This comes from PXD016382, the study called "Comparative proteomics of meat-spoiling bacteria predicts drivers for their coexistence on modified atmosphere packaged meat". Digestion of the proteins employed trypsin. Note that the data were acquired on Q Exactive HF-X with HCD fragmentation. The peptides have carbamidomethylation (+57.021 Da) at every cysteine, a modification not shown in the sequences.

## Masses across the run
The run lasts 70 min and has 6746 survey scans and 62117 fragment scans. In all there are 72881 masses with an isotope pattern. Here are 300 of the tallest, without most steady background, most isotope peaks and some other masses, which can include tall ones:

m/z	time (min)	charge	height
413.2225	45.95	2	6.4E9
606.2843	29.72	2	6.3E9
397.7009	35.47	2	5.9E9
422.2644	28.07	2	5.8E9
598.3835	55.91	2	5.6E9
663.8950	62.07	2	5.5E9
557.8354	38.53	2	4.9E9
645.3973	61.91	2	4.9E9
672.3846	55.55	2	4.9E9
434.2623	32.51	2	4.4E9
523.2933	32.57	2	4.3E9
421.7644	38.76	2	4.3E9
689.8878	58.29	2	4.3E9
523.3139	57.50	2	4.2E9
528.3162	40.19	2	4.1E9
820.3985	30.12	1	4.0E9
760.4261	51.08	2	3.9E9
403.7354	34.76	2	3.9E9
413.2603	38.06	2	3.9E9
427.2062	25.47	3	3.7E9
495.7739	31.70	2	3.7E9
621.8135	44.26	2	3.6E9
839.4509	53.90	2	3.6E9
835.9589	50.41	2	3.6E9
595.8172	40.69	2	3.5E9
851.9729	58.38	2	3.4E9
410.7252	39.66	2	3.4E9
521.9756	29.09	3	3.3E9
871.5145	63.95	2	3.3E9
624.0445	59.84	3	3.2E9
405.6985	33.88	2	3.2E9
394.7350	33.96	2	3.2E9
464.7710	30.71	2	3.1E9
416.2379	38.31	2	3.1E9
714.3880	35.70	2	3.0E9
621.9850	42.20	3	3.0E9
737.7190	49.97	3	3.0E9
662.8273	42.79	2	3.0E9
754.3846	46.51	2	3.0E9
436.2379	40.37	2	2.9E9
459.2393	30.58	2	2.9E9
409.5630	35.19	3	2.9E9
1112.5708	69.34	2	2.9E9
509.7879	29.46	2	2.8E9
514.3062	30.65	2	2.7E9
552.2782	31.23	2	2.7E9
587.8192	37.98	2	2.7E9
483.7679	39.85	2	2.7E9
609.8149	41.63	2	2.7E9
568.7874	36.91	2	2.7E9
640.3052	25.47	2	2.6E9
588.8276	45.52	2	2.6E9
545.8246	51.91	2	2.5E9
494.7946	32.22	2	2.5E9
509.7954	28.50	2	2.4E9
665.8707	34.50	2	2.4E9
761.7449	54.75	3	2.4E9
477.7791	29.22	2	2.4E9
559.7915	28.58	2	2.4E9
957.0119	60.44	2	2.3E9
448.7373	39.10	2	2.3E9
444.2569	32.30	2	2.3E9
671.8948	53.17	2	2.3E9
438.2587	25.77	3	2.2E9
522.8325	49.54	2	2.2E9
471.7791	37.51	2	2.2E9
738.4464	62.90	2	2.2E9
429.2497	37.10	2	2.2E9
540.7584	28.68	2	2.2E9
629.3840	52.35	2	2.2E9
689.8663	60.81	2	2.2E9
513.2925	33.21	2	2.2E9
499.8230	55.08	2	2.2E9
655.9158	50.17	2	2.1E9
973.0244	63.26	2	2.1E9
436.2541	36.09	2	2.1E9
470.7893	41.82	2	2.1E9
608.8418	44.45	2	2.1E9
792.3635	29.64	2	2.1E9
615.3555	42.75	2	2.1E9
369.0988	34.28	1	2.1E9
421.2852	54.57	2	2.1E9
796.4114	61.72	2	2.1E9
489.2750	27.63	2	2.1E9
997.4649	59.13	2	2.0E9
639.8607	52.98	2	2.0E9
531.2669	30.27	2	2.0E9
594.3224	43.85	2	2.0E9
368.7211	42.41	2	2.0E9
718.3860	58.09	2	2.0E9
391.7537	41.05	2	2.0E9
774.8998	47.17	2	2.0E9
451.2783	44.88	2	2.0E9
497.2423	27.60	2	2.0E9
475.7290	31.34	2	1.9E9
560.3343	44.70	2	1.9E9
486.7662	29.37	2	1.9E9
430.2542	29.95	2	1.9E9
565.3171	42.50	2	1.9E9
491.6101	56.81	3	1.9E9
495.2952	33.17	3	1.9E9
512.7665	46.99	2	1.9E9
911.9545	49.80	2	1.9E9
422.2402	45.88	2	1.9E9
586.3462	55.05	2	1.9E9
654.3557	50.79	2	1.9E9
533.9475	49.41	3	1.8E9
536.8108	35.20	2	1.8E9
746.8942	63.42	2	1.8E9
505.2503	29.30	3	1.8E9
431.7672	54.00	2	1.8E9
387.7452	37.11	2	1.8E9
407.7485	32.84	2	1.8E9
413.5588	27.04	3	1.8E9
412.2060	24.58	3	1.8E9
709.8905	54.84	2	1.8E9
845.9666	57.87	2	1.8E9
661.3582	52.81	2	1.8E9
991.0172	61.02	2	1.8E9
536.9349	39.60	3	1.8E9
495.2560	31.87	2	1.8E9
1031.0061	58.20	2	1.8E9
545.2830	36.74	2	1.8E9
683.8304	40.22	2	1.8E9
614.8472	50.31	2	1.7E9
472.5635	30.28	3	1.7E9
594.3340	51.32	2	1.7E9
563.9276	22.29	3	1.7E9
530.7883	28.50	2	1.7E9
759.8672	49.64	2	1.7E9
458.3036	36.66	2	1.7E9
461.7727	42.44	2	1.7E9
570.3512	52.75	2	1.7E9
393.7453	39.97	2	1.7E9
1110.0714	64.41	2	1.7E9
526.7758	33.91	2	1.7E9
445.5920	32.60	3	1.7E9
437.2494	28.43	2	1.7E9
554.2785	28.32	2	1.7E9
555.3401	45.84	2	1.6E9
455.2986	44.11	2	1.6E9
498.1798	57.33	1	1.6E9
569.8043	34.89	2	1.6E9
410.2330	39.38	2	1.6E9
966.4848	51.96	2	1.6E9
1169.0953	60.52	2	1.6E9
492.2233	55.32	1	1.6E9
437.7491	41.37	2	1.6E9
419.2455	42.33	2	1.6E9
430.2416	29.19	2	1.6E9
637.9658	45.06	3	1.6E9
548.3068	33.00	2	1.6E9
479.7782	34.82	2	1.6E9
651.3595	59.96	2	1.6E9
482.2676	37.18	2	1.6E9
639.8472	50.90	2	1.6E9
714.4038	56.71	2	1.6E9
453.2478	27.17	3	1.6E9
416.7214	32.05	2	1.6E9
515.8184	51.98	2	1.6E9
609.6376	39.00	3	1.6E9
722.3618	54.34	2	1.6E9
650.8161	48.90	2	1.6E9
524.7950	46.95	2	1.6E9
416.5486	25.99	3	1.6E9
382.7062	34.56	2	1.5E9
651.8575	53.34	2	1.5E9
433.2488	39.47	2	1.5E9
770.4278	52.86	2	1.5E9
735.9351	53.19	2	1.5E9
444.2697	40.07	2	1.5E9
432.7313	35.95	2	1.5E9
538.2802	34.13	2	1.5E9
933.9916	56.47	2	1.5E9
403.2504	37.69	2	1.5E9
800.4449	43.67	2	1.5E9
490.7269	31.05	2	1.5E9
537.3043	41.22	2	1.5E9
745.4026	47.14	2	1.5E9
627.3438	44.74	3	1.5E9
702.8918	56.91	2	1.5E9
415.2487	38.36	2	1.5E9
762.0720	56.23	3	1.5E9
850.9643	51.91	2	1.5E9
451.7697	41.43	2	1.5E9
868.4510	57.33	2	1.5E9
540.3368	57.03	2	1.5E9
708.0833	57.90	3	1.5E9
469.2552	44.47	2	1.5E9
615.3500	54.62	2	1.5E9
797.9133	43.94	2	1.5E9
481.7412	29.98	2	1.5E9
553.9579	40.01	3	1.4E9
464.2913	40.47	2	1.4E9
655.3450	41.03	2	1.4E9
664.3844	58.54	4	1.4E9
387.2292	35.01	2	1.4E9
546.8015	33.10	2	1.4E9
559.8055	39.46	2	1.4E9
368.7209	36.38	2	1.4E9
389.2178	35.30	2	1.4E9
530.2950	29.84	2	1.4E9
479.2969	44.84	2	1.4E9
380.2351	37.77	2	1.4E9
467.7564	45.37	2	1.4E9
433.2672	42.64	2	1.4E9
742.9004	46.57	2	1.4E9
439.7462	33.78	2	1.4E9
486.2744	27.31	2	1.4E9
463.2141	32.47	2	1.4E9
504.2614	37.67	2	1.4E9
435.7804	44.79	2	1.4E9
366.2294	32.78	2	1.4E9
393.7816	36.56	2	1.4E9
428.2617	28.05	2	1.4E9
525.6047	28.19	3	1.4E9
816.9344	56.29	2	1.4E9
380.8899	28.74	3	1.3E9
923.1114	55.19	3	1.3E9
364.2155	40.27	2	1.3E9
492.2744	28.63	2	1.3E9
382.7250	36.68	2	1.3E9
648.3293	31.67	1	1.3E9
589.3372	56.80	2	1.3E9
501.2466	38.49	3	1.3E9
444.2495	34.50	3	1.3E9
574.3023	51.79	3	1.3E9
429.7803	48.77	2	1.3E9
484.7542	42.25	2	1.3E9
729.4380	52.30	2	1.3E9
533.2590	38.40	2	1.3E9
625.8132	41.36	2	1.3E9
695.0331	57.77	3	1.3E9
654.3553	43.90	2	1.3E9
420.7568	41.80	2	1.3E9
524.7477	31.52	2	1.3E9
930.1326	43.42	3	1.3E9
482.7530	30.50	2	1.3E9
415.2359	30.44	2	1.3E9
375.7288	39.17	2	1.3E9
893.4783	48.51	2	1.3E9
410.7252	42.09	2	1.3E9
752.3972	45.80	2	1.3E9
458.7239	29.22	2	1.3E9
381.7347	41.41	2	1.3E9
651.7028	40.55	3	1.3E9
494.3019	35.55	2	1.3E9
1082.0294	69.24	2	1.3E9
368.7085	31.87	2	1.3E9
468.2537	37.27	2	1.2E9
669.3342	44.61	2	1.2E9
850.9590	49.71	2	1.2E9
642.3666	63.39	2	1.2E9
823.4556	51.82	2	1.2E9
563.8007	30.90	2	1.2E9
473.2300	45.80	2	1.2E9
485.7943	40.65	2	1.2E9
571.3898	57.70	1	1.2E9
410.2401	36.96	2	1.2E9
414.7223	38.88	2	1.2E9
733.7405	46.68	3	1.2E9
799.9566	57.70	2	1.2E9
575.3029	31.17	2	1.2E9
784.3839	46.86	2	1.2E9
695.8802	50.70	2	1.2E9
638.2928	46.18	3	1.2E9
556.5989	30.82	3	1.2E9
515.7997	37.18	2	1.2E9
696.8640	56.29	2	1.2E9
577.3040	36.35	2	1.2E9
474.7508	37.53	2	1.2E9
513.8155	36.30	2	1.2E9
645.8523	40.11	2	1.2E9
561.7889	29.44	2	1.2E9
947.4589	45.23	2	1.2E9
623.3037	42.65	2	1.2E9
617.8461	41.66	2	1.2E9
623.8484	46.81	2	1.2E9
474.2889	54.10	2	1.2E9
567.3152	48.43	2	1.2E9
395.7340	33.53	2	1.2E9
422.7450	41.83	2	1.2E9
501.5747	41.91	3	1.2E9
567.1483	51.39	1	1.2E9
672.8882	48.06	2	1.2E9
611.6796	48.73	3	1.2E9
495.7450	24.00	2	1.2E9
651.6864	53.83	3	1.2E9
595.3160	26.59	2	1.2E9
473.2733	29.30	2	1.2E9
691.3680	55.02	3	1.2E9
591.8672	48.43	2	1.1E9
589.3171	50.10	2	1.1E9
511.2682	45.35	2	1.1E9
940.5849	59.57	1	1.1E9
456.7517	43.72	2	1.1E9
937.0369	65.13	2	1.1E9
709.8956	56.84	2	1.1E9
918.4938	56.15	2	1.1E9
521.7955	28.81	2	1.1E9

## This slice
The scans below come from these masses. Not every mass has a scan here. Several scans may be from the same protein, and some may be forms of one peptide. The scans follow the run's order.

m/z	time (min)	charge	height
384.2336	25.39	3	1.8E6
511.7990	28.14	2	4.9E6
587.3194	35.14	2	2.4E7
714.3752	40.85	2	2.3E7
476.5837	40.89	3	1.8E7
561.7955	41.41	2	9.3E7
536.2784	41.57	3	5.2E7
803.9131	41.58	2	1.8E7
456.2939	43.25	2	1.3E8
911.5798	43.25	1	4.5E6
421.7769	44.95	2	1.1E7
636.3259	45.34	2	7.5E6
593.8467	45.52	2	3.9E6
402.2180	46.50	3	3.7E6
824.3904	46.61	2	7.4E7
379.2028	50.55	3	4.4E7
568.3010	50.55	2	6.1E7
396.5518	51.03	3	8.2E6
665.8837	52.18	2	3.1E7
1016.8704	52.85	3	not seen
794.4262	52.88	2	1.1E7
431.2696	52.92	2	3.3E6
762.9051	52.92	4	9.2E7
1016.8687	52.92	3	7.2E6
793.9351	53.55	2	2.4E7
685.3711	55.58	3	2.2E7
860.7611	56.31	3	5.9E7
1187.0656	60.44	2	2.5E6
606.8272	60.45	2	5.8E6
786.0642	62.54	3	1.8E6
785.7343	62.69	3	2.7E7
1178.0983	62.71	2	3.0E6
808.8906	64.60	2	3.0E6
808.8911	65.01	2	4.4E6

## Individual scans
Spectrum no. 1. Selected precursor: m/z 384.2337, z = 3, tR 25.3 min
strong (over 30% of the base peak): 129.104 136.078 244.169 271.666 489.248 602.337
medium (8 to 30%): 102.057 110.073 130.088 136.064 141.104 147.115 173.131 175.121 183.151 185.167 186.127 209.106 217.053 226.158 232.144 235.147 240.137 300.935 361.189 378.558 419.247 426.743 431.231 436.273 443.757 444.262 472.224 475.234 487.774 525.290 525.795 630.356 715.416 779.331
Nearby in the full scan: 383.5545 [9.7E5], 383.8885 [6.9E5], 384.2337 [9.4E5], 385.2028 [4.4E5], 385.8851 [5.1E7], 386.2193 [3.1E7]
Top candidate: KVAHLIQEGR
Assignment confidence: 99%
From: HAD family phosphatase (CKN69_11885, A0A2R8A176)
Peaks accounted for: 489.25 is y4; 602.34 is y5; 436.27 is b4; 232.14 is y2; 110.07 is imm H; 361.19 is y3; 715.42 is y6; 175.12 is y1; 419.25 is b4-NH3; 472.22 is y4-NH3; 426.74 is y7 2+; 102.06 is imm E; 378.56 is precursor-NH3 3+; 141.10 is b3-H2O 2+

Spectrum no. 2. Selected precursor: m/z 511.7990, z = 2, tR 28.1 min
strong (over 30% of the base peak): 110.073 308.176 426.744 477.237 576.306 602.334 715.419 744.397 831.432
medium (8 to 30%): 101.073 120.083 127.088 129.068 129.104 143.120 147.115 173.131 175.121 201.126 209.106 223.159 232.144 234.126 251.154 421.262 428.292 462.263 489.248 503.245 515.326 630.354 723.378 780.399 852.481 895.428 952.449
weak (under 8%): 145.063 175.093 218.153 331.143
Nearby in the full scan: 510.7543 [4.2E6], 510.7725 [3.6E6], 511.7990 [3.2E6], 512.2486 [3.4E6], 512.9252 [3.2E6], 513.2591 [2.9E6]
Compared with scan 1, this peptide measures about 128.10 Da lighter. Shared peaks include that scan's y1, y2, y4, y5, y6 and y7 2+. Moved by the same mass: scan 1's b4 to 308.18 (b3 here).
Top candidate: VAHLIQEGR
Assignment confidence: 99%
From: HAD family phosphatase (CKN69_11885, A0A2R8A176)
Peaks accounted for: 426.74 is y7 2+; 602.33 is y5; 715.42 is y6; 308.18 is b3; 110.07 is imm H; 462.26 is y8 2+; 489.25 is y4; 232.14 is y2; 251.15 is int(HL); 175.12 is y1; 421.26 is b4; 209.11 is int(AH); 852.48 is y7; 223.16 is int(HL-CO); 143.12 is a2; 101.07 is imm Q

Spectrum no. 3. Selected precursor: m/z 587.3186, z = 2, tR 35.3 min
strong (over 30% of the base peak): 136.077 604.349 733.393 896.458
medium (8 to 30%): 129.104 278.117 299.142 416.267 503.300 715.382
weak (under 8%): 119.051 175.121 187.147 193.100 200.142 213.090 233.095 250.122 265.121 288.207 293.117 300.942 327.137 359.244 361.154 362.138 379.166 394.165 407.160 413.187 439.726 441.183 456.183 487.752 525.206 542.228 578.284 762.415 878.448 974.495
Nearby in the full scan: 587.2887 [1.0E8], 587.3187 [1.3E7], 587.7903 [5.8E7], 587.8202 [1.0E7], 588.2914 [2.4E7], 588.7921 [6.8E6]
Top candidate: AKPDPEIFEK
Assignment confidence: 60%
From: HAD family phosphatase (CKN69_11885, A0A2R8A176), if the peptide is right
Peaks accounted for: 733.39 is b7-H2O; 974.50 is y8; 762.42 is y6; 200.14 is b2; 487.75 is y8 2+

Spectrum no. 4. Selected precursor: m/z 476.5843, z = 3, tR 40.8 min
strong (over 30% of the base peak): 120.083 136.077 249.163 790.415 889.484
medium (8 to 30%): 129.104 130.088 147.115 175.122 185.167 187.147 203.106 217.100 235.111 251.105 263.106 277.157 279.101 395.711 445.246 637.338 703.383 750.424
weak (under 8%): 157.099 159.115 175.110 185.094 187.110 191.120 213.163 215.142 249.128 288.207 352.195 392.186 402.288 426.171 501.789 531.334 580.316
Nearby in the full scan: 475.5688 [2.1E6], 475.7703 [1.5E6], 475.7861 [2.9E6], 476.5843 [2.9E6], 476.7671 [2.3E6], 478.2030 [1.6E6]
Top candidate: FDYIVSGDEVKR
Assignment confidence: 99%
From: HAD family phosphatase (CKN69_11885, A0A2R8A176)
Peaks accounted for: 120.08 is imm F; 136.08 is imm Y; 790.42 is y7; 249.16 is int(YI-CO); 889.48 is y8; 395.71 is y7 2+; 445.25 is y8 2+; 263.11 is b2; 235.11 is a2; 277.16 is int(YI); 703.38 is y6; 185.17 is int(IV-CO); 279.10 is int(DY); 251.11 is int(DY-CO); 175.12 is y1; 426.17 is b3; 531.33 is y4; 352.20 is y6 2+; 392.19 is int(DYI); 501.79 is y9 2+; 213.16 is int(IV); 187.11 is int(VS); 159.12 is int(VS-CO); 402.29 is y3

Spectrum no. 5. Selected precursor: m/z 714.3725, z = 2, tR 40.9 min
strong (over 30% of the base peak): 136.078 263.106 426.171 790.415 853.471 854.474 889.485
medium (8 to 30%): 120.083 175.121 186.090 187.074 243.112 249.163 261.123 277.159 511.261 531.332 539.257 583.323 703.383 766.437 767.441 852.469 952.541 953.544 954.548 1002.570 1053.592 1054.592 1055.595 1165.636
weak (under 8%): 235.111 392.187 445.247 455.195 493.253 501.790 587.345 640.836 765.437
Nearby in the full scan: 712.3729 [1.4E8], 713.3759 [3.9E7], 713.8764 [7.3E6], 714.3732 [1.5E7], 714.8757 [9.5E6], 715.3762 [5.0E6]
The same neutral mass as scan 4, in a different charge state and at about the same time. The peaks in common include scan 4's b3, y1, y4, y6, y7, y8, y8 2+ and y9 2+.
Top candidate: FDYIVSGDEVKR
Assignment confidence: 99%
From: HAD family phosphatase (CKN69_11885, A0A2R8A176)
Peaks accounted for: 889.49 is y8; 790.42 is y7; 136.08 is imm Y; 426.17 is b3; 263.11 is b2; 703.38 is y6; 1002.57 is y9; 175.12 is y1; 249.16 is int(YI-CO); 539.26 is b4; 583.32 is y10 2+; 511.26 is a4; 120.08 is imm F; 277.16 is int(YI); 531.33 is y4; 1165.64 is y10; 235.11 is a2; 445.25 is y8 2+; 392.19 is int(DYI); 501.79 is y9 2+; 640.84 is y11 2+

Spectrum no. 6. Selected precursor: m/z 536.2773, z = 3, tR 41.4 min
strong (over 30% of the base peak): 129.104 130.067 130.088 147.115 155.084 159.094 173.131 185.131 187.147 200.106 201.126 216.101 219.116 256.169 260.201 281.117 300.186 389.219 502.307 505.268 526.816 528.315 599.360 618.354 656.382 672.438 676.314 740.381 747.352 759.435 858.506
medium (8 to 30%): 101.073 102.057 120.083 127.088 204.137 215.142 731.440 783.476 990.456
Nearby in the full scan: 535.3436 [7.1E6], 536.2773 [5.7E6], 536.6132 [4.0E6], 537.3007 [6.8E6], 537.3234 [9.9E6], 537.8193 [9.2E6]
Top candidate: QGIQ[Deamidated]HEAWGPLGQGK
Assignment confidence: 45%
Next best: Q[Deamidated]GIQHEAWGPLGQGK (confidence 40%)
From: Aldo/keto reductase (MX635_10690, A0AAW8RD79)
Peaks accounted for (best match): 159.09 is imm W; 389.22 is y4; 656.38 is y7; 599.36 is y6; 147.12 is y1; 300.19 is y6 2+; 747.35 is b7-H2O; 502.31 is y5; 129.10 is y1-H2O; 676.31 is b6-H2O; 130.09 is y1-NH3; 101.07 is a1; 204.14 is y2; 990.46 is b9-H2O; 102.06 is imm E

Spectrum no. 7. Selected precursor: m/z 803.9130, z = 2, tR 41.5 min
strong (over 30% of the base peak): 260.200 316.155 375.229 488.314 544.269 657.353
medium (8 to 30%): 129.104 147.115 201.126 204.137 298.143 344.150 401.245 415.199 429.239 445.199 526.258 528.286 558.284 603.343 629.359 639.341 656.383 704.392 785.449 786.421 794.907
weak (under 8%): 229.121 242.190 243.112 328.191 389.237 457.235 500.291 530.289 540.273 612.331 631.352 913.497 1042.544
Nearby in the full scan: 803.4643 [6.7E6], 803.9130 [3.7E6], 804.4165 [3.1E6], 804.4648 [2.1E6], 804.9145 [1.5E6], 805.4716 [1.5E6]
Top candidate: QGIQ[Deamidated]HEAWGPLGQGK
Assignment confidence: 60%
Next best: Q[Deamidated]GIQHEAWGPLGQGK (confidence 5%)
From: Aldo/keto reductase (MX635_10690, A0AAW8RD79), if the peptide is right
Peaks accounted for (best match): 794.91 is precursor-H2O 2+; 147.12 is y1; 129.10 is y1-H2O; 656.38 is y7; 204.14 is y2; 913.50 is y9; 1042.54 is y10

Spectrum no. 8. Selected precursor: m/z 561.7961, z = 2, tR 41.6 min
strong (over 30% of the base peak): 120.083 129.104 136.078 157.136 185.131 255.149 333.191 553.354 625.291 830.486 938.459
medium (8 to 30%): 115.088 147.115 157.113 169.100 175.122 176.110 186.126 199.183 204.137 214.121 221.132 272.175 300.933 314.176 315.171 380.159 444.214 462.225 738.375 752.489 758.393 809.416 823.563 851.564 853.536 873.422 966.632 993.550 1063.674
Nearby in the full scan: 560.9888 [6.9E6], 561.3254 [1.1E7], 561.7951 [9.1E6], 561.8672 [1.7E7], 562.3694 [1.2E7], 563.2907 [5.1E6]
Top candidate: ALEALYEEGK
Assignment confidence: 99%
From: Aldo/keto reductase (MX635_10690, A0AAW8RD79)
Peaks accounted for: 157.14 is a2; 129.10 is y1-H2O; 185.13 is b2; 938.46 is y8; 136.08 is imm Y; 625.29 is y5; 809.42 is y7; 738.38 is y6; 314.18 is b3; 204.14 is y2; 462.23 is y4; 315.17 is y3-H2O; 186.13 is y2-H2O; 147.12 is y1; 444.21 is y4-H2O

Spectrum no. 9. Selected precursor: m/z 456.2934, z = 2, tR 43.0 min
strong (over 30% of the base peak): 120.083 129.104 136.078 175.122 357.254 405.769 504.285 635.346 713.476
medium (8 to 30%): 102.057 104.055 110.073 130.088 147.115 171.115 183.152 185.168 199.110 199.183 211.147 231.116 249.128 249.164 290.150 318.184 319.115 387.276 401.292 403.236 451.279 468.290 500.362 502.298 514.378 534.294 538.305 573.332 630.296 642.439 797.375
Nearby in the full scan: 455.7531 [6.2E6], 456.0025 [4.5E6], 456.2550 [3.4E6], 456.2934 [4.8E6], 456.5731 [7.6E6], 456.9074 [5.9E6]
Top candidate: TPAQIILR
Assignment confidence: 99%
From: Aldo/keto reductase (MX635_10690, A0AAW8RD79)
Peaks accounted for: 713.48 is y6; 405.77 is y7 2+; 175.12 is y1; 642.44 is y5; 514.38 is y4; 171.12 is a2; 199.11 is b2; 401.29 is y3

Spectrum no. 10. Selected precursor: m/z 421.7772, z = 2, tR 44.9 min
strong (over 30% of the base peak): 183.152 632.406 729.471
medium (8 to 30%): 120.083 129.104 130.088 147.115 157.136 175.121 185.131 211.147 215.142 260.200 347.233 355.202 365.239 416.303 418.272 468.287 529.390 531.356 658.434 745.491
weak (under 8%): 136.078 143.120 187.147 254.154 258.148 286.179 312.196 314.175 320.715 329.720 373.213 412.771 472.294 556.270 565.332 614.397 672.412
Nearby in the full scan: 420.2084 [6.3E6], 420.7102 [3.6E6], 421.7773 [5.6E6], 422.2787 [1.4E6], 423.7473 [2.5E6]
Top candidate: PITLASIK
Assignment confidence: 99%
From: Veg family protein (CKN69_09100, A0A2R8A3H6)
Peaks accounted for: 183.15 is a2; 632.41 is y6; 745.49 is y7; 147.12 is y1; 211.15 is b2; 157.14 is int(LA-CO); 129.10 is y1-H2O; 185.13 is int(LA); 130.09 is y1-NH3; 418.27 is y4; 347.23 is y3; 215.14 is int(IT); 531.36 is y5; 260.20 is y2; 312.20 is b3; 373.21 is int(TLAS); 187.15 is int(IT-CO); 286.18 is int(TLA); 412.77 is precursor-H2O 2+; 614.40 is y6-H2O

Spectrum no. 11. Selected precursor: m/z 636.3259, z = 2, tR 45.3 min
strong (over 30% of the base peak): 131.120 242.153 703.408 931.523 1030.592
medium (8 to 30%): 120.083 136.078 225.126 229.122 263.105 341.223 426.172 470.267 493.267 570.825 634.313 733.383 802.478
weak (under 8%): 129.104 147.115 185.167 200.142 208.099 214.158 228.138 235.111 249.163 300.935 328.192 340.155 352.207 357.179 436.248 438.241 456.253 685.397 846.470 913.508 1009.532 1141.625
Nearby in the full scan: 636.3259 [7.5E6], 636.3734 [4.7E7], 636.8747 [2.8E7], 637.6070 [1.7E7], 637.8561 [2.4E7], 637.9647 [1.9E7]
Against scan 5, the neutral mass is about 156.09 Da lighter. The peaks in common include that scan's b2 and b3. Shifted by that mass: that scan's y7 to 634.31 (y6 here), y8 to 733.38 (y7 here), y9 to 846.47 (y8 here), y10 to 1009.53 (y9 here).
Top candidate: FDYIVSGDEVK
Assignment confidence: 90%
From: HAD family phosphatase (CKN69_11885, A0A2R8A176)
Peaks accounted for: 733.38 is y7; 136.08 is imm Y; 120.08 is imm F; 634.31 is y6; 426.17 is b3; 263.11 is b2; 846.47 is y8; 129.10 is y1-H2O; 1009.53 is y9; 235.11 is a2; 147.12 is y1
Another precursor seems to contribute: IQVEVPIGSTTK [z=2] - 242.15 is b2; 341.22 is b3; 436.25 is y4; 470.27 is b4; 493.27 is y5; 703.41 is y7; 802.48 is y8; 931.52 is y9; 1030.59 is y10

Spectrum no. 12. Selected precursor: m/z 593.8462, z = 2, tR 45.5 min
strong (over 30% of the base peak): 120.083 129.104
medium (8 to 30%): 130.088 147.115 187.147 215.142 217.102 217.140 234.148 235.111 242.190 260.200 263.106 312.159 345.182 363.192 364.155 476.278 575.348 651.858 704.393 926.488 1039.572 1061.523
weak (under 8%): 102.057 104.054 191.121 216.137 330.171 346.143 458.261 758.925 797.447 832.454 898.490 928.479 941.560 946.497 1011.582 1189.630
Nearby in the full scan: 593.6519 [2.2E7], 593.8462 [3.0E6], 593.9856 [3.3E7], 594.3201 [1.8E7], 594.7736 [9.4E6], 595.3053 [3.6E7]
Top candidate: KSIPLEELEK at M+1
Assignment confidence: 30%
From: Holliday junction resolvase RecU (recU, A0A7Z8G490), if the peptide is right
Peaks accounted for: 147.12 is y1; 130.09 is y1-NH3; 1039.57 is b9; 797.45 is b7; 216.14 is b2

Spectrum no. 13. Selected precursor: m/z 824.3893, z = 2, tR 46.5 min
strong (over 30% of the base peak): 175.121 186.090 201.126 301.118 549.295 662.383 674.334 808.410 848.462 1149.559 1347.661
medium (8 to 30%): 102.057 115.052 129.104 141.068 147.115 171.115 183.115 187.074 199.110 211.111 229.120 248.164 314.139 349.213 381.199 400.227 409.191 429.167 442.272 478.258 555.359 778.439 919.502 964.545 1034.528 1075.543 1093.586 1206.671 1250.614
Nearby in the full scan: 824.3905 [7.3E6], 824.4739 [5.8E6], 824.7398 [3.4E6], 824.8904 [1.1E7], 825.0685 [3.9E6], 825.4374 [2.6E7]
Top candidate: GGADPTDDAWLAETTK
Assignment confidence: 99%
From: Aldo/keto reductase (MX635_10690, A0AAW8RD79)
Peaks accounted for: 674.33 is y12 2+; 186.09 is b3; 301.12 is b4; 1347.66 is y12; 549.30 is y5; 662.38 is y6; 848.46 is y7; 1149.56 is y10; 129.10 is y1-H2O; 349.21 is y3; 248.16 is y2; 478.26 is y4; 1250.61 is y11; 429.17 is int(DPTD); 147.12 is y1; 1034.53 is y9; 919.50 is y8; 199.11 is int(PT); 187.07 is int(AD); 314.14 is int(DPT); 171.12 is int(PT-CO); 115.05 is b2; 102.06 is imm E

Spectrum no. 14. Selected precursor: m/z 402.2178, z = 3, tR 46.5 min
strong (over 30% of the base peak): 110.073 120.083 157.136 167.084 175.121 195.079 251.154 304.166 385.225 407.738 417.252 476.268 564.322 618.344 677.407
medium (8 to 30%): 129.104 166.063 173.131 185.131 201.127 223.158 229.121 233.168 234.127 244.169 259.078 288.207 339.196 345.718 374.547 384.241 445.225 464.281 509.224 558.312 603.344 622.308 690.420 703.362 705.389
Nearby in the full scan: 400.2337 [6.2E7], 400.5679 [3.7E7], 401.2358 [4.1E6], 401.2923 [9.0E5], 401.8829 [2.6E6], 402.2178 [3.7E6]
Top candidate: EM[Oxidation]IHLFIER at M+1
Assignment confidence: 99%
From: HAD family phosphatase (CKN69_11885, A0A2R8A176)
Peaks accounted for: 175.12 is y1; 120.08 is imm F; 417.25 is y3; 564.32 is y4; 304.17 is y2; 407.74 is y6 2+; 677.41 is y5; 251.15 is int(IH); 110.07 is imm H; 509.22 is b4-H2O; 259.08 is b2-H2O; 464.28 is y7 2+; 223.16 is int(IH-CO); 622.31 is b5-H2O

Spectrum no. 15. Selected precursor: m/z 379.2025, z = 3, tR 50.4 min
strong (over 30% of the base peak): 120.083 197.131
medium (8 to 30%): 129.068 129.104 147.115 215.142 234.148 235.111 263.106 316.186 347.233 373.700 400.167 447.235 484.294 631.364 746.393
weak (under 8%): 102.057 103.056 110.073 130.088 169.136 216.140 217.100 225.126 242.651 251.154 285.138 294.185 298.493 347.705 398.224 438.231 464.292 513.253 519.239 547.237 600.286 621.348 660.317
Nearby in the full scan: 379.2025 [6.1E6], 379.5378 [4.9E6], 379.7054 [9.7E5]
Top candidate: EIFDFHLSK
Assignment confidence: 99%
From: Aldo/keto reductase (MX635_10690, A0AAW8RD79)
Peaks accounted for: 120.08 is imm F; 373.70 is y6 2+; 447.24 is y7 2+; 235.11 is int(FD-CO); 746.39 is y6; 316.19 is y5 2+; 631.36 is y5; 215.14 is a2; 484.29 is y4; 263.11 is int(FD); 129.10 is y1-H2O; 147.12 is y1; 347.23 is y3; 234.15 is y2; 400.17 is int(DFH); 110.07 is imm H; 130.09 is y1-NH3; 285.14 is int(FH); 251.15 is int(HL); 242.65 is y4 2+; 513.25 is int(DFHL); 398.22 is int(FHL); 225.13 is b2-H2O; 547.24 is int(FDFH); 298.49 is y7 3+; 438.23 is y7-H2O 2+; 216.14 is y2-H2O; 102.06 is a1

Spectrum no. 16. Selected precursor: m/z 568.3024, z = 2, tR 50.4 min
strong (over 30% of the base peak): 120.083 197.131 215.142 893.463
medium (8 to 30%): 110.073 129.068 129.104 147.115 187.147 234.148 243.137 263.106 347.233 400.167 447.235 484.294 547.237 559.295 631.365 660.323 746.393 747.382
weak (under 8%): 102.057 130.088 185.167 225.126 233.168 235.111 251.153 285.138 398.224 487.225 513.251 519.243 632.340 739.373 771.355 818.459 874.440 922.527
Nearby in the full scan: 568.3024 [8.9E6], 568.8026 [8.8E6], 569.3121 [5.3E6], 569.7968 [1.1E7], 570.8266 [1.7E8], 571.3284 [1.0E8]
Same neutral mass as scan 15, at another charge and at about the same time. The peaks in common include scan 15's y1, y2, y3, y4, y5, y6 and y7 2+.
Top candidate: EIFDFHLSK
Assignment confidence: 99%
From: Aldo/keto reductase (MX635_10690, A0AAW8RD79)
Peaks accounted for: 215.14 is a2; 120.08 is imm F; 893.46 is y7; 746.39 is y6; 631.37 is y5; 447.24 is y7 2+; 234.15 is y2; 559.30 is precursor-H2O 2+; 243.14 is b2; 484.29 is y4; 263.11 is int(FD); 347.23 is y3; 147.12 is y1; 547.24 is int(FDFH); 110.07 is imm H; 129.10 is y1-H2O; 400.17 is int(DFH); 225.13 is b2-H2O; 130.09 is y1-NH3; 251.15 is int(HL); 513.25 is int(DFHL); 398.22 is int(FHL); 102.06 is a1; 771.36 is b6-H2O; 285.14 is int(FH); 487.23 is b4-H2O; 235.11 is int(FD-CO)

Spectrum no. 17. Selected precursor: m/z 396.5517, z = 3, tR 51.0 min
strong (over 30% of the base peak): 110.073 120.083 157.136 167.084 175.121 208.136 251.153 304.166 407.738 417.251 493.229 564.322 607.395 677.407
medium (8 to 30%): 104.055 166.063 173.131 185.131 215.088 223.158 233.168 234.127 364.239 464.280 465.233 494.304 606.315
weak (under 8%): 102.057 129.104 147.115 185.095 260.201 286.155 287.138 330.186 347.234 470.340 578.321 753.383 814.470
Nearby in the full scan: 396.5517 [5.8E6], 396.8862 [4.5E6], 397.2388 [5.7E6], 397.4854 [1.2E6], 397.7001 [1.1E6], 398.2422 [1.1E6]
Top candidate: EMIHLFIER
Assignment confidence: 99%
From: HAD family phosphatase (CKN69_11885, A0A2R8A176)
Peaks accounted for: 120.08 is imm F; 407.74 is y6 2+; 417.25 is y3; 677.41 is y5; 110.07 is imm H; 304.17 is y2; 564.32 is y4; 493.23 is b4-H2O; 251.15 is int(IH); 175.12 is y1; 606.32 is b5-H2O; 223.16 is int(IH-CO); 104.06 is imm M; 464.28 is y7 2+; 364.24 is int(IHL); 753.38 is b6-H2O; 287.14 is y2-NH3; 286.16 is y2-H2O; 102.06 is a1; 814.47 is y6

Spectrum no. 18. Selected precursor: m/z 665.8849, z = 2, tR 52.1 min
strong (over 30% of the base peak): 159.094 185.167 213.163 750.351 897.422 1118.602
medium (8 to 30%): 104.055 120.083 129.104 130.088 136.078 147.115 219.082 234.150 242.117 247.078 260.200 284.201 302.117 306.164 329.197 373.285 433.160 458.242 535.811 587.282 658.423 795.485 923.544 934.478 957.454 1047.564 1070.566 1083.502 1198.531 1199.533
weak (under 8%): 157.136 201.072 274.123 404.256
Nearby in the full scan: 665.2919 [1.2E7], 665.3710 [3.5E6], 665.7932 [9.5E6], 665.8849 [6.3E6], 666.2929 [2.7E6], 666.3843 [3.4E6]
Top candidate: unknown

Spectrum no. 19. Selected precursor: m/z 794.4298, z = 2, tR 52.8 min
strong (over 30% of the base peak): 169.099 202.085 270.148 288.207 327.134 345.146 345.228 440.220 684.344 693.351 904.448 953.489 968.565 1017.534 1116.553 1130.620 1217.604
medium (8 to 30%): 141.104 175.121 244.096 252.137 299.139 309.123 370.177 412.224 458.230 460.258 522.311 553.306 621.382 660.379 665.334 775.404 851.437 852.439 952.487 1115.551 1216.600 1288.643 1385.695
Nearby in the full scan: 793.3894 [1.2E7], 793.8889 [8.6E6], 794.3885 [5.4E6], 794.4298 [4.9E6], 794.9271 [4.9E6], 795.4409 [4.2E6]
Top candidate: ENTLILEDSIN[Deamidated]GIR
Assignment confidence: 99%
From: HAD family phosphatase (CKN69_11885, A0A2R8A176)
Peaks accounted for: 1017.53 is y9; 288.21 is y2; 1130.62 is y10; 327.13 is b3-H2O; 904.45 is y8; 440.22 is b4-H2O; 345.23 is y3; 345.15 is b3; 775.40 is y7; 460.26 is y4; 458.23 is b4; 660.38 is y6; 175.12 is y1; 244.10 is b2; 553.31 is b5-H2O

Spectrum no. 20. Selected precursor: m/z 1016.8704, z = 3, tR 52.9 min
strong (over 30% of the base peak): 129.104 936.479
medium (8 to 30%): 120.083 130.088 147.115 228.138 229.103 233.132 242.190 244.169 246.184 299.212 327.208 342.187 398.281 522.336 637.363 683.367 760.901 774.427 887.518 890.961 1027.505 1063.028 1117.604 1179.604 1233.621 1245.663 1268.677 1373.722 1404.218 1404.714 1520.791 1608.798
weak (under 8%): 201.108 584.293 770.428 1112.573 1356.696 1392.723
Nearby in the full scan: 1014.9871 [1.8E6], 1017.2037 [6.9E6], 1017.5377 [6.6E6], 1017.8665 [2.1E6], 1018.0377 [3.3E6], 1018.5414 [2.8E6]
Top candidate: IKPMINQVETNPYFQQTELHDYLVK
Assignment confidence: 99%
From: Aldo/keto reductase (MX635_10690, A0AAW8RD79)
Peaks accounted for: 129.10 is y1-H2O; 936.48 is y23 3+; 1404.71 is y23 2+ isotope; 147.12 is y1; 1117.60 is y9; 890.96 is y14 2+; 229.10 is int(PM); 242.19 is b2; 774.43 is y6; 342.19 is int(PMI); 1268.68 is b11; 683.37 is b12 2+; 522.34 is y4; 246.18 is y2; 1520.79 is y12; 1373.72 is y11; 1245.66 is y10; 1404.22 is y23 2+; 130.09 is y1-NH3; 120.08 is imm F; 1233.62 is y20 2+; 887.52 is y7; 760.90 is y12 2+; 637.36 is y5; 1063.03 is y17 2+; 584.29 is int(PMINQ); 1356.70 is y11-NH3; 1112.57 is y18 2+; 201.11 is int(PM-CO)
Another precursor seems to contribute: GIGVVSENVYSINDTIEPK [z=2] - 228.14 is b3; 244.17 is y2; 327.21 is b4; 1179.60 is y10; 1392.72 is y12; 1608.80 is y14

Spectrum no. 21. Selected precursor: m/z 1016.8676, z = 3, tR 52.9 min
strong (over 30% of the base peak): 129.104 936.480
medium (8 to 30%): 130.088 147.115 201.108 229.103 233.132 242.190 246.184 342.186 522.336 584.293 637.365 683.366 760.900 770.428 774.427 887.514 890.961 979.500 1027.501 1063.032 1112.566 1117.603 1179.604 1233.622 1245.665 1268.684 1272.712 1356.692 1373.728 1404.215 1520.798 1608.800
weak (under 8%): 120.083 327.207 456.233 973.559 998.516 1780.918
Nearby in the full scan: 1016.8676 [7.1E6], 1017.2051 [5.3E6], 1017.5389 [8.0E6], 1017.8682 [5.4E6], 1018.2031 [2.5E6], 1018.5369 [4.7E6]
The same precursor as scan 20 and at about the same time. The peaks in common include that scan's y12, y12 2+, y14 2+, y17 2+, y18 2+, y20 2+, y23 2+ and y23 3+.
Top candidate: IKPMINQVETNPYFQQTELHDYLVK
Assignment confidence: 99%
From: Aldo/keto reductase (MX635_10690, A0AAW8RD79)
Peaks accounted for: 129.10 is y1-H2O; 936.48 is y23 3+; 890.96 is y14 2+; 147.12 is y1; 1117.60 is y9; 1404.22 is y23 2+; 1268.68 is b11; 229.10 is int(PM); 774.43 is y6; 242.19 is b2; 1520.80 is y12; 683.37 is int(PMINQV); 1245.67 is y10; 522.34 is y4; 246.18 is y2; 1373.73 is y11; 1233.62 is y20 2+; 760.90 is y12 2+; 887.51 is y7; 1112.57 is y18 2+; 1063.03 is y17 2+; 130.09 is y1-NH3; 637.37 is y5; 201.11 is int(PM-CO); 584.29 is int(PMINQ); 1356.69 is y11-NH3; 120.08 is imm F; 998.52 is y16 2+; 1780.92 is y14; 456.23 is int(PMIN)

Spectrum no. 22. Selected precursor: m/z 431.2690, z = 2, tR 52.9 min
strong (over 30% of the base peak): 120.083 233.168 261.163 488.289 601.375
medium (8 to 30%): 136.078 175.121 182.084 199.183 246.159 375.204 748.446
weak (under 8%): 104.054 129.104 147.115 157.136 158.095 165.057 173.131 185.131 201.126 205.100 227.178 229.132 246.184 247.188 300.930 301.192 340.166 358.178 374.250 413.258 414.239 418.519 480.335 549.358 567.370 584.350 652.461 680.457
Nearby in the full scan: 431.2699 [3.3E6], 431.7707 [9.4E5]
Top candidate: LFLLEAR
Assignment confidence: 99%
From: Holliday junction resolvase RecU (recU, A0A7Z8G490)
Peaks accounted for: 601.38 is y5; 233.17 is a2; 120.08 is imm F; 261.16 is b2; 488.29 is y4; 748.45 is y6; 246.16 is y2; 375.20 is y3; 175.12 is y1; 199.18 is int(LL-CO); 227.18 is int(LL); 374.25 is b3; 229.13 is y2-NH3; 358.18 is y3-NH3; 158.10 is y1-NH3; 584.35 is y5-NH3; 301.19 is y5 2+

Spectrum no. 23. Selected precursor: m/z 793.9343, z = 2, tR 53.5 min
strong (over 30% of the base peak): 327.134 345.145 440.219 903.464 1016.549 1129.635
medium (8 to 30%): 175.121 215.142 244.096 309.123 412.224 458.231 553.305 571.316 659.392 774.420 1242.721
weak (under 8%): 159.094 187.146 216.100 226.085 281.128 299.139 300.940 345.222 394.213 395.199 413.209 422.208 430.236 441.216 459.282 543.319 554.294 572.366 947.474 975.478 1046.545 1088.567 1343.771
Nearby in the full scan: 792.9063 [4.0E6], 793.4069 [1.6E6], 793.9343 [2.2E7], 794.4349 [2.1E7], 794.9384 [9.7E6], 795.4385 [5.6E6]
Relative to scan 19, this peptide measures about 0.99 Da lighter. Recurring here: that scan's b2, b3, b4 and y1. Shifted by that mass: scan 19's y6 to 659.39, y7 to 774.42, y8 to 903.46, y9 to 1016.55, y10 to 1129.64.
Top candidate: ENTLILEDSINGIR
Assignment confidence: 99%
From: HAD family phosphatase (CKN69_11885, A0A2R8A176)
Peaks accounted for: 1016.55 is y9; 1129.64 is y10; 903.46 is y8; 327.13 is b3-H2O; 440.22 is b4-H2O; 345.15 is b3; 774.42 is y7; 659.39 is y6; 458.23 is b4; 244.10 is b2; 1242.72 is y11; 553.31 is b5-H2O; 215.14 is int(TL); 175.12 is y1; 571.32 is b5; 226.09 is b2-H2O; 430.24 is a4; 1343.77 is y12; 554.29 is b5-NH3; 187.15 is int(TL-CO); 216.10 is a2; 543.32 is a5

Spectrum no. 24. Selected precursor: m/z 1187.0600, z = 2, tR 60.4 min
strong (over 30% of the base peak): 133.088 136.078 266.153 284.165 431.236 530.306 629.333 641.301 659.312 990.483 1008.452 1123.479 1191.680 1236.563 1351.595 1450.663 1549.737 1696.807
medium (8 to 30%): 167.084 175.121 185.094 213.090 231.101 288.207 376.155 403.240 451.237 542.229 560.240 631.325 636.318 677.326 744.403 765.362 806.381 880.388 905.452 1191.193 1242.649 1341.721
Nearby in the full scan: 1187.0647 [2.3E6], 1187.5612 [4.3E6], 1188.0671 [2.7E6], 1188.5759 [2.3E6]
Top candidate: ETYPSVFVVDLDQDENAFER
Assignment confidence: 99%
From: Veg family protein (CKN69_09100, A0A2R8A3H6)
Peaks accounted for: 1450.66 is y12; 1351.60 is y11; 1696.81 is y14; 136.08 is imm Y; 1123.48 is y9; 1549.74 is y13; 1236.56 is y10; 266.15 is int(PSV-H2O); 1008.45 is y8; 990.48 is y17 2+; 431.24 is int(PSVF); 659.31 is b6-H2O; 284.17 is int(PSV); 530.31 is int(PSVFV); 175.12 is y1; 376.16 is b3-H2O; 167.08 is int(PS-H2O); 213.09 is b2-H2O; 185.09 is int(PS); 765.36 is y6; 806.38 is b7-H2O; 880.39 is y7; 636.32 is y5; 451.24 is y3; 677.33 is b6; 231.10 is b2; 560.24 is b5-H2O; 905.45 is b8-H2O

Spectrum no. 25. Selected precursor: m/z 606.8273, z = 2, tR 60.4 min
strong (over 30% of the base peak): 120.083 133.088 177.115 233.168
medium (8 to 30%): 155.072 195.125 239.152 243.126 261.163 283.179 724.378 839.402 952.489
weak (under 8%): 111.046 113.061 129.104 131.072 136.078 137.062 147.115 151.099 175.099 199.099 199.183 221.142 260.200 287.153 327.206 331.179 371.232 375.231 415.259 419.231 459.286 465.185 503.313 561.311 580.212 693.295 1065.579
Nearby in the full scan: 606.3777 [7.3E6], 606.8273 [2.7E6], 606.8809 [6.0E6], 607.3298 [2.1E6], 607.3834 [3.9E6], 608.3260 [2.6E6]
Top candidate: FLIDYWDLK
Assignment confidence: 99%
From: Holliday junction resolvase RecU (recU, A0A7Z8G490)
Peaks accounted for: 233.17 is a2; 120.08 is imm F; 952.49 is y7; 261.16 is b2; 839.40 is y6; 724.38 is y5; 260.20 is y2; 561.31 is y4; 375.23 is y3; 580.21 is int(DYWD); 465.19 is int(DYW); 136.08 is imm Y; 147.12 is y1; 1065.58 is y8; 129.10 is y1-H2O

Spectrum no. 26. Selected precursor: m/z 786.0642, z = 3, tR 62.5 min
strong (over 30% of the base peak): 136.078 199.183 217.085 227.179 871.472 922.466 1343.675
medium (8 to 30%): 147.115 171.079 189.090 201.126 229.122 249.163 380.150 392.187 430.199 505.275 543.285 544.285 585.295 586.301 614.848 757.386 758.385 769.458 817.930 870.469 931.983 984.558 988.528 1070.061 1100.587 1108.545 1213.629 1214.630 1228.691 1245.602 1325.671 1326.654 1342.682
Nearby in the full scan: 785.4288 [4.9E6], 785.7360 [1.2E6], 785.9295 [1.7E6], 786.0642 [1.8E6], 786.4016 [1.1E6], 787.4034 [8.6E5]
Top candidate: TDYLDLYLIHWPSEGYLEK at M+1
Assignment confidence: 90%
From: Aldo/keto reductase (MX635_10690, A0AAW8RD79)
Peaks accounted for: 136.08 is imm Y; 217.09 is b2; 922.47 is y8; 392.19 is int(DYL); 380.15 is b3; 931.98 is y15 2+; 189.09 is a2; 1108.55 is y9; 1245.60 is y10; 988.53 is y16 2+; 505.28 is int(YLDL); 1070.06 is y17 2+; 817.93 is y13 2+; 147.12 is y1

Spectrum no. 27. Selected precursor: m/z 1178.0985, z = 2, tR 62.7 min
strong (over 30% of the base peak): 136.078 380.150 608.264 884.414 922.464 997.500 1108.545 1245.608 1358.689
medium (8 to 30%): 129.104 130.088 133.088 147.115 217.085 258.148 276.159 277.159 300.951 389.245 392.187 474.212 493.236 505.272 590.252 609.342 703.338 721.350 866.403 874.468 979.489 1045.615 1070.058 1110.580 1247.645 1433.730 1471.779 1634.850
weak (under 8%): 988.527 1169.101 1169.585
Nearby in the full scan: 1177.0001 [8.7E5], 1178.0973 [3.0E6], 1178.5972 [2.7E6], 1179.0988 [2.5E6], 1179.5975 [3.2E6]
Top candidate: TDYLDLYLIHWPSEGYLEK
Assignment confidence: 99%
From: Aldo/keto reductase (MX635_10690, A0AAW8RD79)
Peaks accounted for: 922.46 is y8; 1245.61 is y10; 1108.55 is y9; 136.08 is imm Y; 380.15 is b3; 884.41 is b7; 1358.69 is y11; 608.26 is b5; 997.50 is b8; 1247.65 is b10; 1471.78 is y12; 721.35 is b6; 392.19 is int(DYL); 1634.85 is y13; 276.16 is y2; 389.25 is y3; 1433.73 is b11; 147.12 is y1; 258.15 is y2-H2O; 874.47 is y14 2+; 703.34 is b6-H2O; 1070.06 is y17 2+; 1110.58 is b9; 493.24 is b4; 217.09 is b2; 129.10 is y1-H2O; 590.25 is b5-H2O; 866.40 is b7-H2O; 505.27 is int(YLDL); 277.16 is int(YL); 130.09 is y1-NH3; 979.49 is b8-H2O; 1169.59 is precursor-NH3 2+; 988.53 is y16 2+; 1169.10 is precursor-H2O 2+

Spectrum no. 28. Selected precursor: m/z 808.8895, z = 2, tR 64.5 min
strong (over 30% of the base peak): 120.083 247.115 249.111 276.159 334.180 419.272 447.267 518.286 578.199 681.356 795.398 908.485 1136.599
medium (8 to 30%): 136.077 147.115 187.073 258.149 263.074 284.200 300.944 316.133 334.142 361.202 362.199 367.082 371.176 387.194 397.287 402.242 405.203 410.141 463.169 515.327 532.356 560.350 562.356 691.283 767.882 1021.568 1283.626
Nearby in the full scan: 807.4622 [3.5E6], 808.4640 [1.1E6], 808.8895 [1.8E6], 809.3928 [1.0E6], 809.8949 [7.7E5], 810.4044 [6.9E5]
Top candidate: EGFM[Oxidation]DLLNYLEEK
Assignment confidence: 99%
From: HAD family phosphatase (CKN69_11885, A0A2R8A176)
Peaks accounted for: 578.20 is b5-H2O; 908.49 is y7; 795.40 is y6; 120.08 is imm F; 1136.60 is y9; 518.29 is y4; 276.16 is y2; 681.36 is y5; 387.19 is y3-H2O; 463.17 is b4-H2O; 1021.57 is y8; 405.20 is y3; 147.12 is y1; 263.07 is int(M[Oxidation]D); 258.15 is y2-H2O; 691.28 is b6-H2O; 136.08 is imm Y; 187.07 is b2; 410.14 is int(FM[Oxidation]D); 316.13 is b3-H2O; 334.14 is b3; 1283.63 is y10

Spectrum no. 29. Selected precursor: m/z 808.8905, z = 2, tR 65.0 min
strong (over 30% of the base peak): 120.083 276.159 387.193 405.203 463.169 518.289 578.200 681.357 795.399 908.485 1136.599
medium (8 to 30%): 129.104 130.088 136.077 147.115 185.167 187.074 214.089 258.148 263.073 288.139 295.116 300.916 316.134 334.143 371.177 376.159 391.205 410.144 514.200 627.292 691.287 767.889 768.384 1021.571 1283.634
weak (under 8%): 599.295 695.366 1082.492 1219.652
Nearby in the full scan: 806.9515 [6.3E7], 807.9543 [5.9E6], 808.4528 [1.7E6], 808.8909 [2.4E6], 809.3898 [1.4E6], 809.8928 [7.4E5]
The same precursor as scan 28 and at about the same time. The peaks in common include that scan's y3, y4, y5, y6, y7, y8, y9 and y10.
Top candidate: EGFM[Oxidation]DLLNYLEEK
Assignment confidence: 99%
From: HAD family phosphatase (CKN69_11885, A0A2R8A176)
Peaks accounted for: 578.20 is b5-H2O; 908.49 is y7; 120.08 is imm F; 795.40 is y6; 1136.60 is y9; 405.20 is y3; 276.16 is y2; 518.29 is y4; 387.19 is y3-H2O; 463.17 is b4-H2O; 681.36 is y5; 1021.57 is y8; 147.12 is y1; 258.15 is y2-H2O; 691.29 is b6-H2O; 263.07 is int(M[Oxidation]D); 187.07 is b2; 316.13 is b3-H2O; 410.14 is int(FM[Oxidation]D); 136.08 is imm Y; 376.16 is int(M[Oxidation]DL); 129.10 is y1-H2O; 1283.63 is y10; 334.14 is b3; 130.09 is y1-NH3; 391.21 is int(LNY); 295.12 is int(FM[Oxidation])

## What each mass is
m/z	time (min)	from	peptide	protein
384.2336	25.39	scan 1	KVAHLIQEGR	HAD family phosphatase (A0A2R8A176)
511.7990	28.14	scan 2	VAHLIQEGR	HAD family phosphatase (A0A2R8A176)
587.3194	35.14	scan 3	AKPDPEIFEK (uncertain)	HAD family phosphatase (A0A2R8A176), if the peptide is right
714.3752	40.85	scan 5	FDYIVSGDEVKR	HAD family phosphatase (A0A2R8A176)
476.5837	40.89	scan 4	FDYIVSGDEVKR	HAD family phosphatase (A0A2R8A176)
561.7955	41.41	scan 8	ALEALYEEGK	Aldo/keto reductase (A0AAW8RD79)
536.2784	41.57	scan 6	QGIQ[Deamidated]HEAWGPLGQGK (site uncertain)	Aldo/keto reductase (A0AAW8RD79)
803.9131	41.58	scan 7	QGIQ[Deamidated]HEAWGPLGQGK (uncertain)	Aldo/keto reductase (A0AAW8RD79), if the peptide is right
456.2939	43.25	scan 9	TPAQIILR	Aldo/keto reductase (A0AAW8RD79)
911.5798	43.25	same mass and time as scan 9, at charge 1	TPAQIILR	Aldo/keto reductase (A0AAW8RD79)
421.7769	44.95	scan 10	PITLASIK	Veg family protein (A0A2R8A3H6)
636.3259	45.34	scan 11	FDYIVSGDEVK	HAD family phosphatase (A0A2R8A176)
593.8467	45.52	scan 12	KSIPLEELEK at M+1 (only a guess)	recU, if the peptide is right
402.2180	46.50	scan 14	EM[Oxidation]IHLFIER at M+1	HAD family phosphatase (A0A2R8A176)
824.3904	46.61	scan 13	GGADPTDDAWLAETTK	Aldo/keto reductase (A0AAW8RD79)
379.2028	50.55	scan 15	EIFDFHLSK	Aldo/keto reductase (A0AAW8RD79)
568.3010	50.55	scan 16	EIFDFHLSK	Aldo/keto reductase (A0AAW8RD79)
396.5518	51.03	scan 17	EMIHLFIER	HAD family phosphatase (A0A2R8A176)
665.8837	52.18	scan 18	unassigned	-
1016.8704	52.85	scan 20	IKPMINQVETNPYFQQTELHDYLVK	Aldo/keto reductase (A0AAW8RD79)
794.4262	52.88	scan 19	ENTLILEDSIN[Deamidated]GIR	HAD family phosphatase (A0A2R8A176)
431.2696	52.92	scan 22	LFLLEAR	recU
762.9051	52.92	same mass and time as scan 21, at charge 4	IKPMINQVETNPYFQQTELHDYLVK	Aldo/keto reductase (A0AAW8RD79)
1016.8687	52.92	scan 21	IKPMINQVETNPYFQQTELHDYLVK	Aldo/keto reductase (A0AAW8RD79)
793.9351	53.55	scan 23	ENTLILEDSINGIR	HAD family phosphatase (A0A2R8A176)
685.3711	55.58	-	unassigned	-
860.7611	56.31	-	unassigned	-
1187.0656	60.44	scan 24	ETYPSVFVVDLDQDENAFER	Veg family protein (A0A2R8A3H6)
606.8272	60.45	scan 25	FLIDYWDLK	recU
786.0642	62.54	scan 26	TDYLDLYLIHWPSEGYLEK at M+1	Aldo/keto reductase (A0AAW8RD79)
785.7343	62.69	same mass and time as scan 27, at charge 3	TDYLDLYLIHWPSEGYLEK	Aldo/keto reductase (A0AAW8RD79)
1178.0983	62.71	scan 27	TDYLDLYLIHWPSEGYLEK	Aldo/keto reductase (A0AAW8RD79)
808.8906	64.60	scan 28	EGFM[Oxidation]DLLNYLEEK	HAD family phosphatase (A0A2R8A176)
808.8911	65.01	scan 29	EGFM[Oxidation]DLLNYLEEK	HAD family phosphatase (A0A2R8A176)

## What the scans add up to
- Scans 1, 2, 4, 5, 11, 14, 17, 19, 23, 28 and 29: 7 peptides of HAD family phosphatase (CKN69_11885, A0A2R8A176). These scans cover residues 66-75, 91-103, 116-124, 131-142 and 162-175 of its 221 residues. Scan 3 may belong here too.
- Scans 6, 8, 9, 13, 15, 16, 20, 21, 26 and 27: 7 peptides of Aldo/keto reductase (MX635_10690, A0AAW8RD79). These scans cover residues 102-120, 123-132, 155-194, 213-220, 244-252 and 267-282 of its 287 residues. Scan 7 may belong here too.
- Scans 10 and 24: 2 peptides of Veg family protein (CKN69_09100, A0A2R8A3H6). These scans cover residues 2-9 and 40-59 of its 85 residues.
- Scans 22 and 25: 2 peptides of Holliday junction resolvase RecU (recU, A0A7Z8G490). These scans cover residues 148-163 of its 215 residues. Scan 12 may belong here too.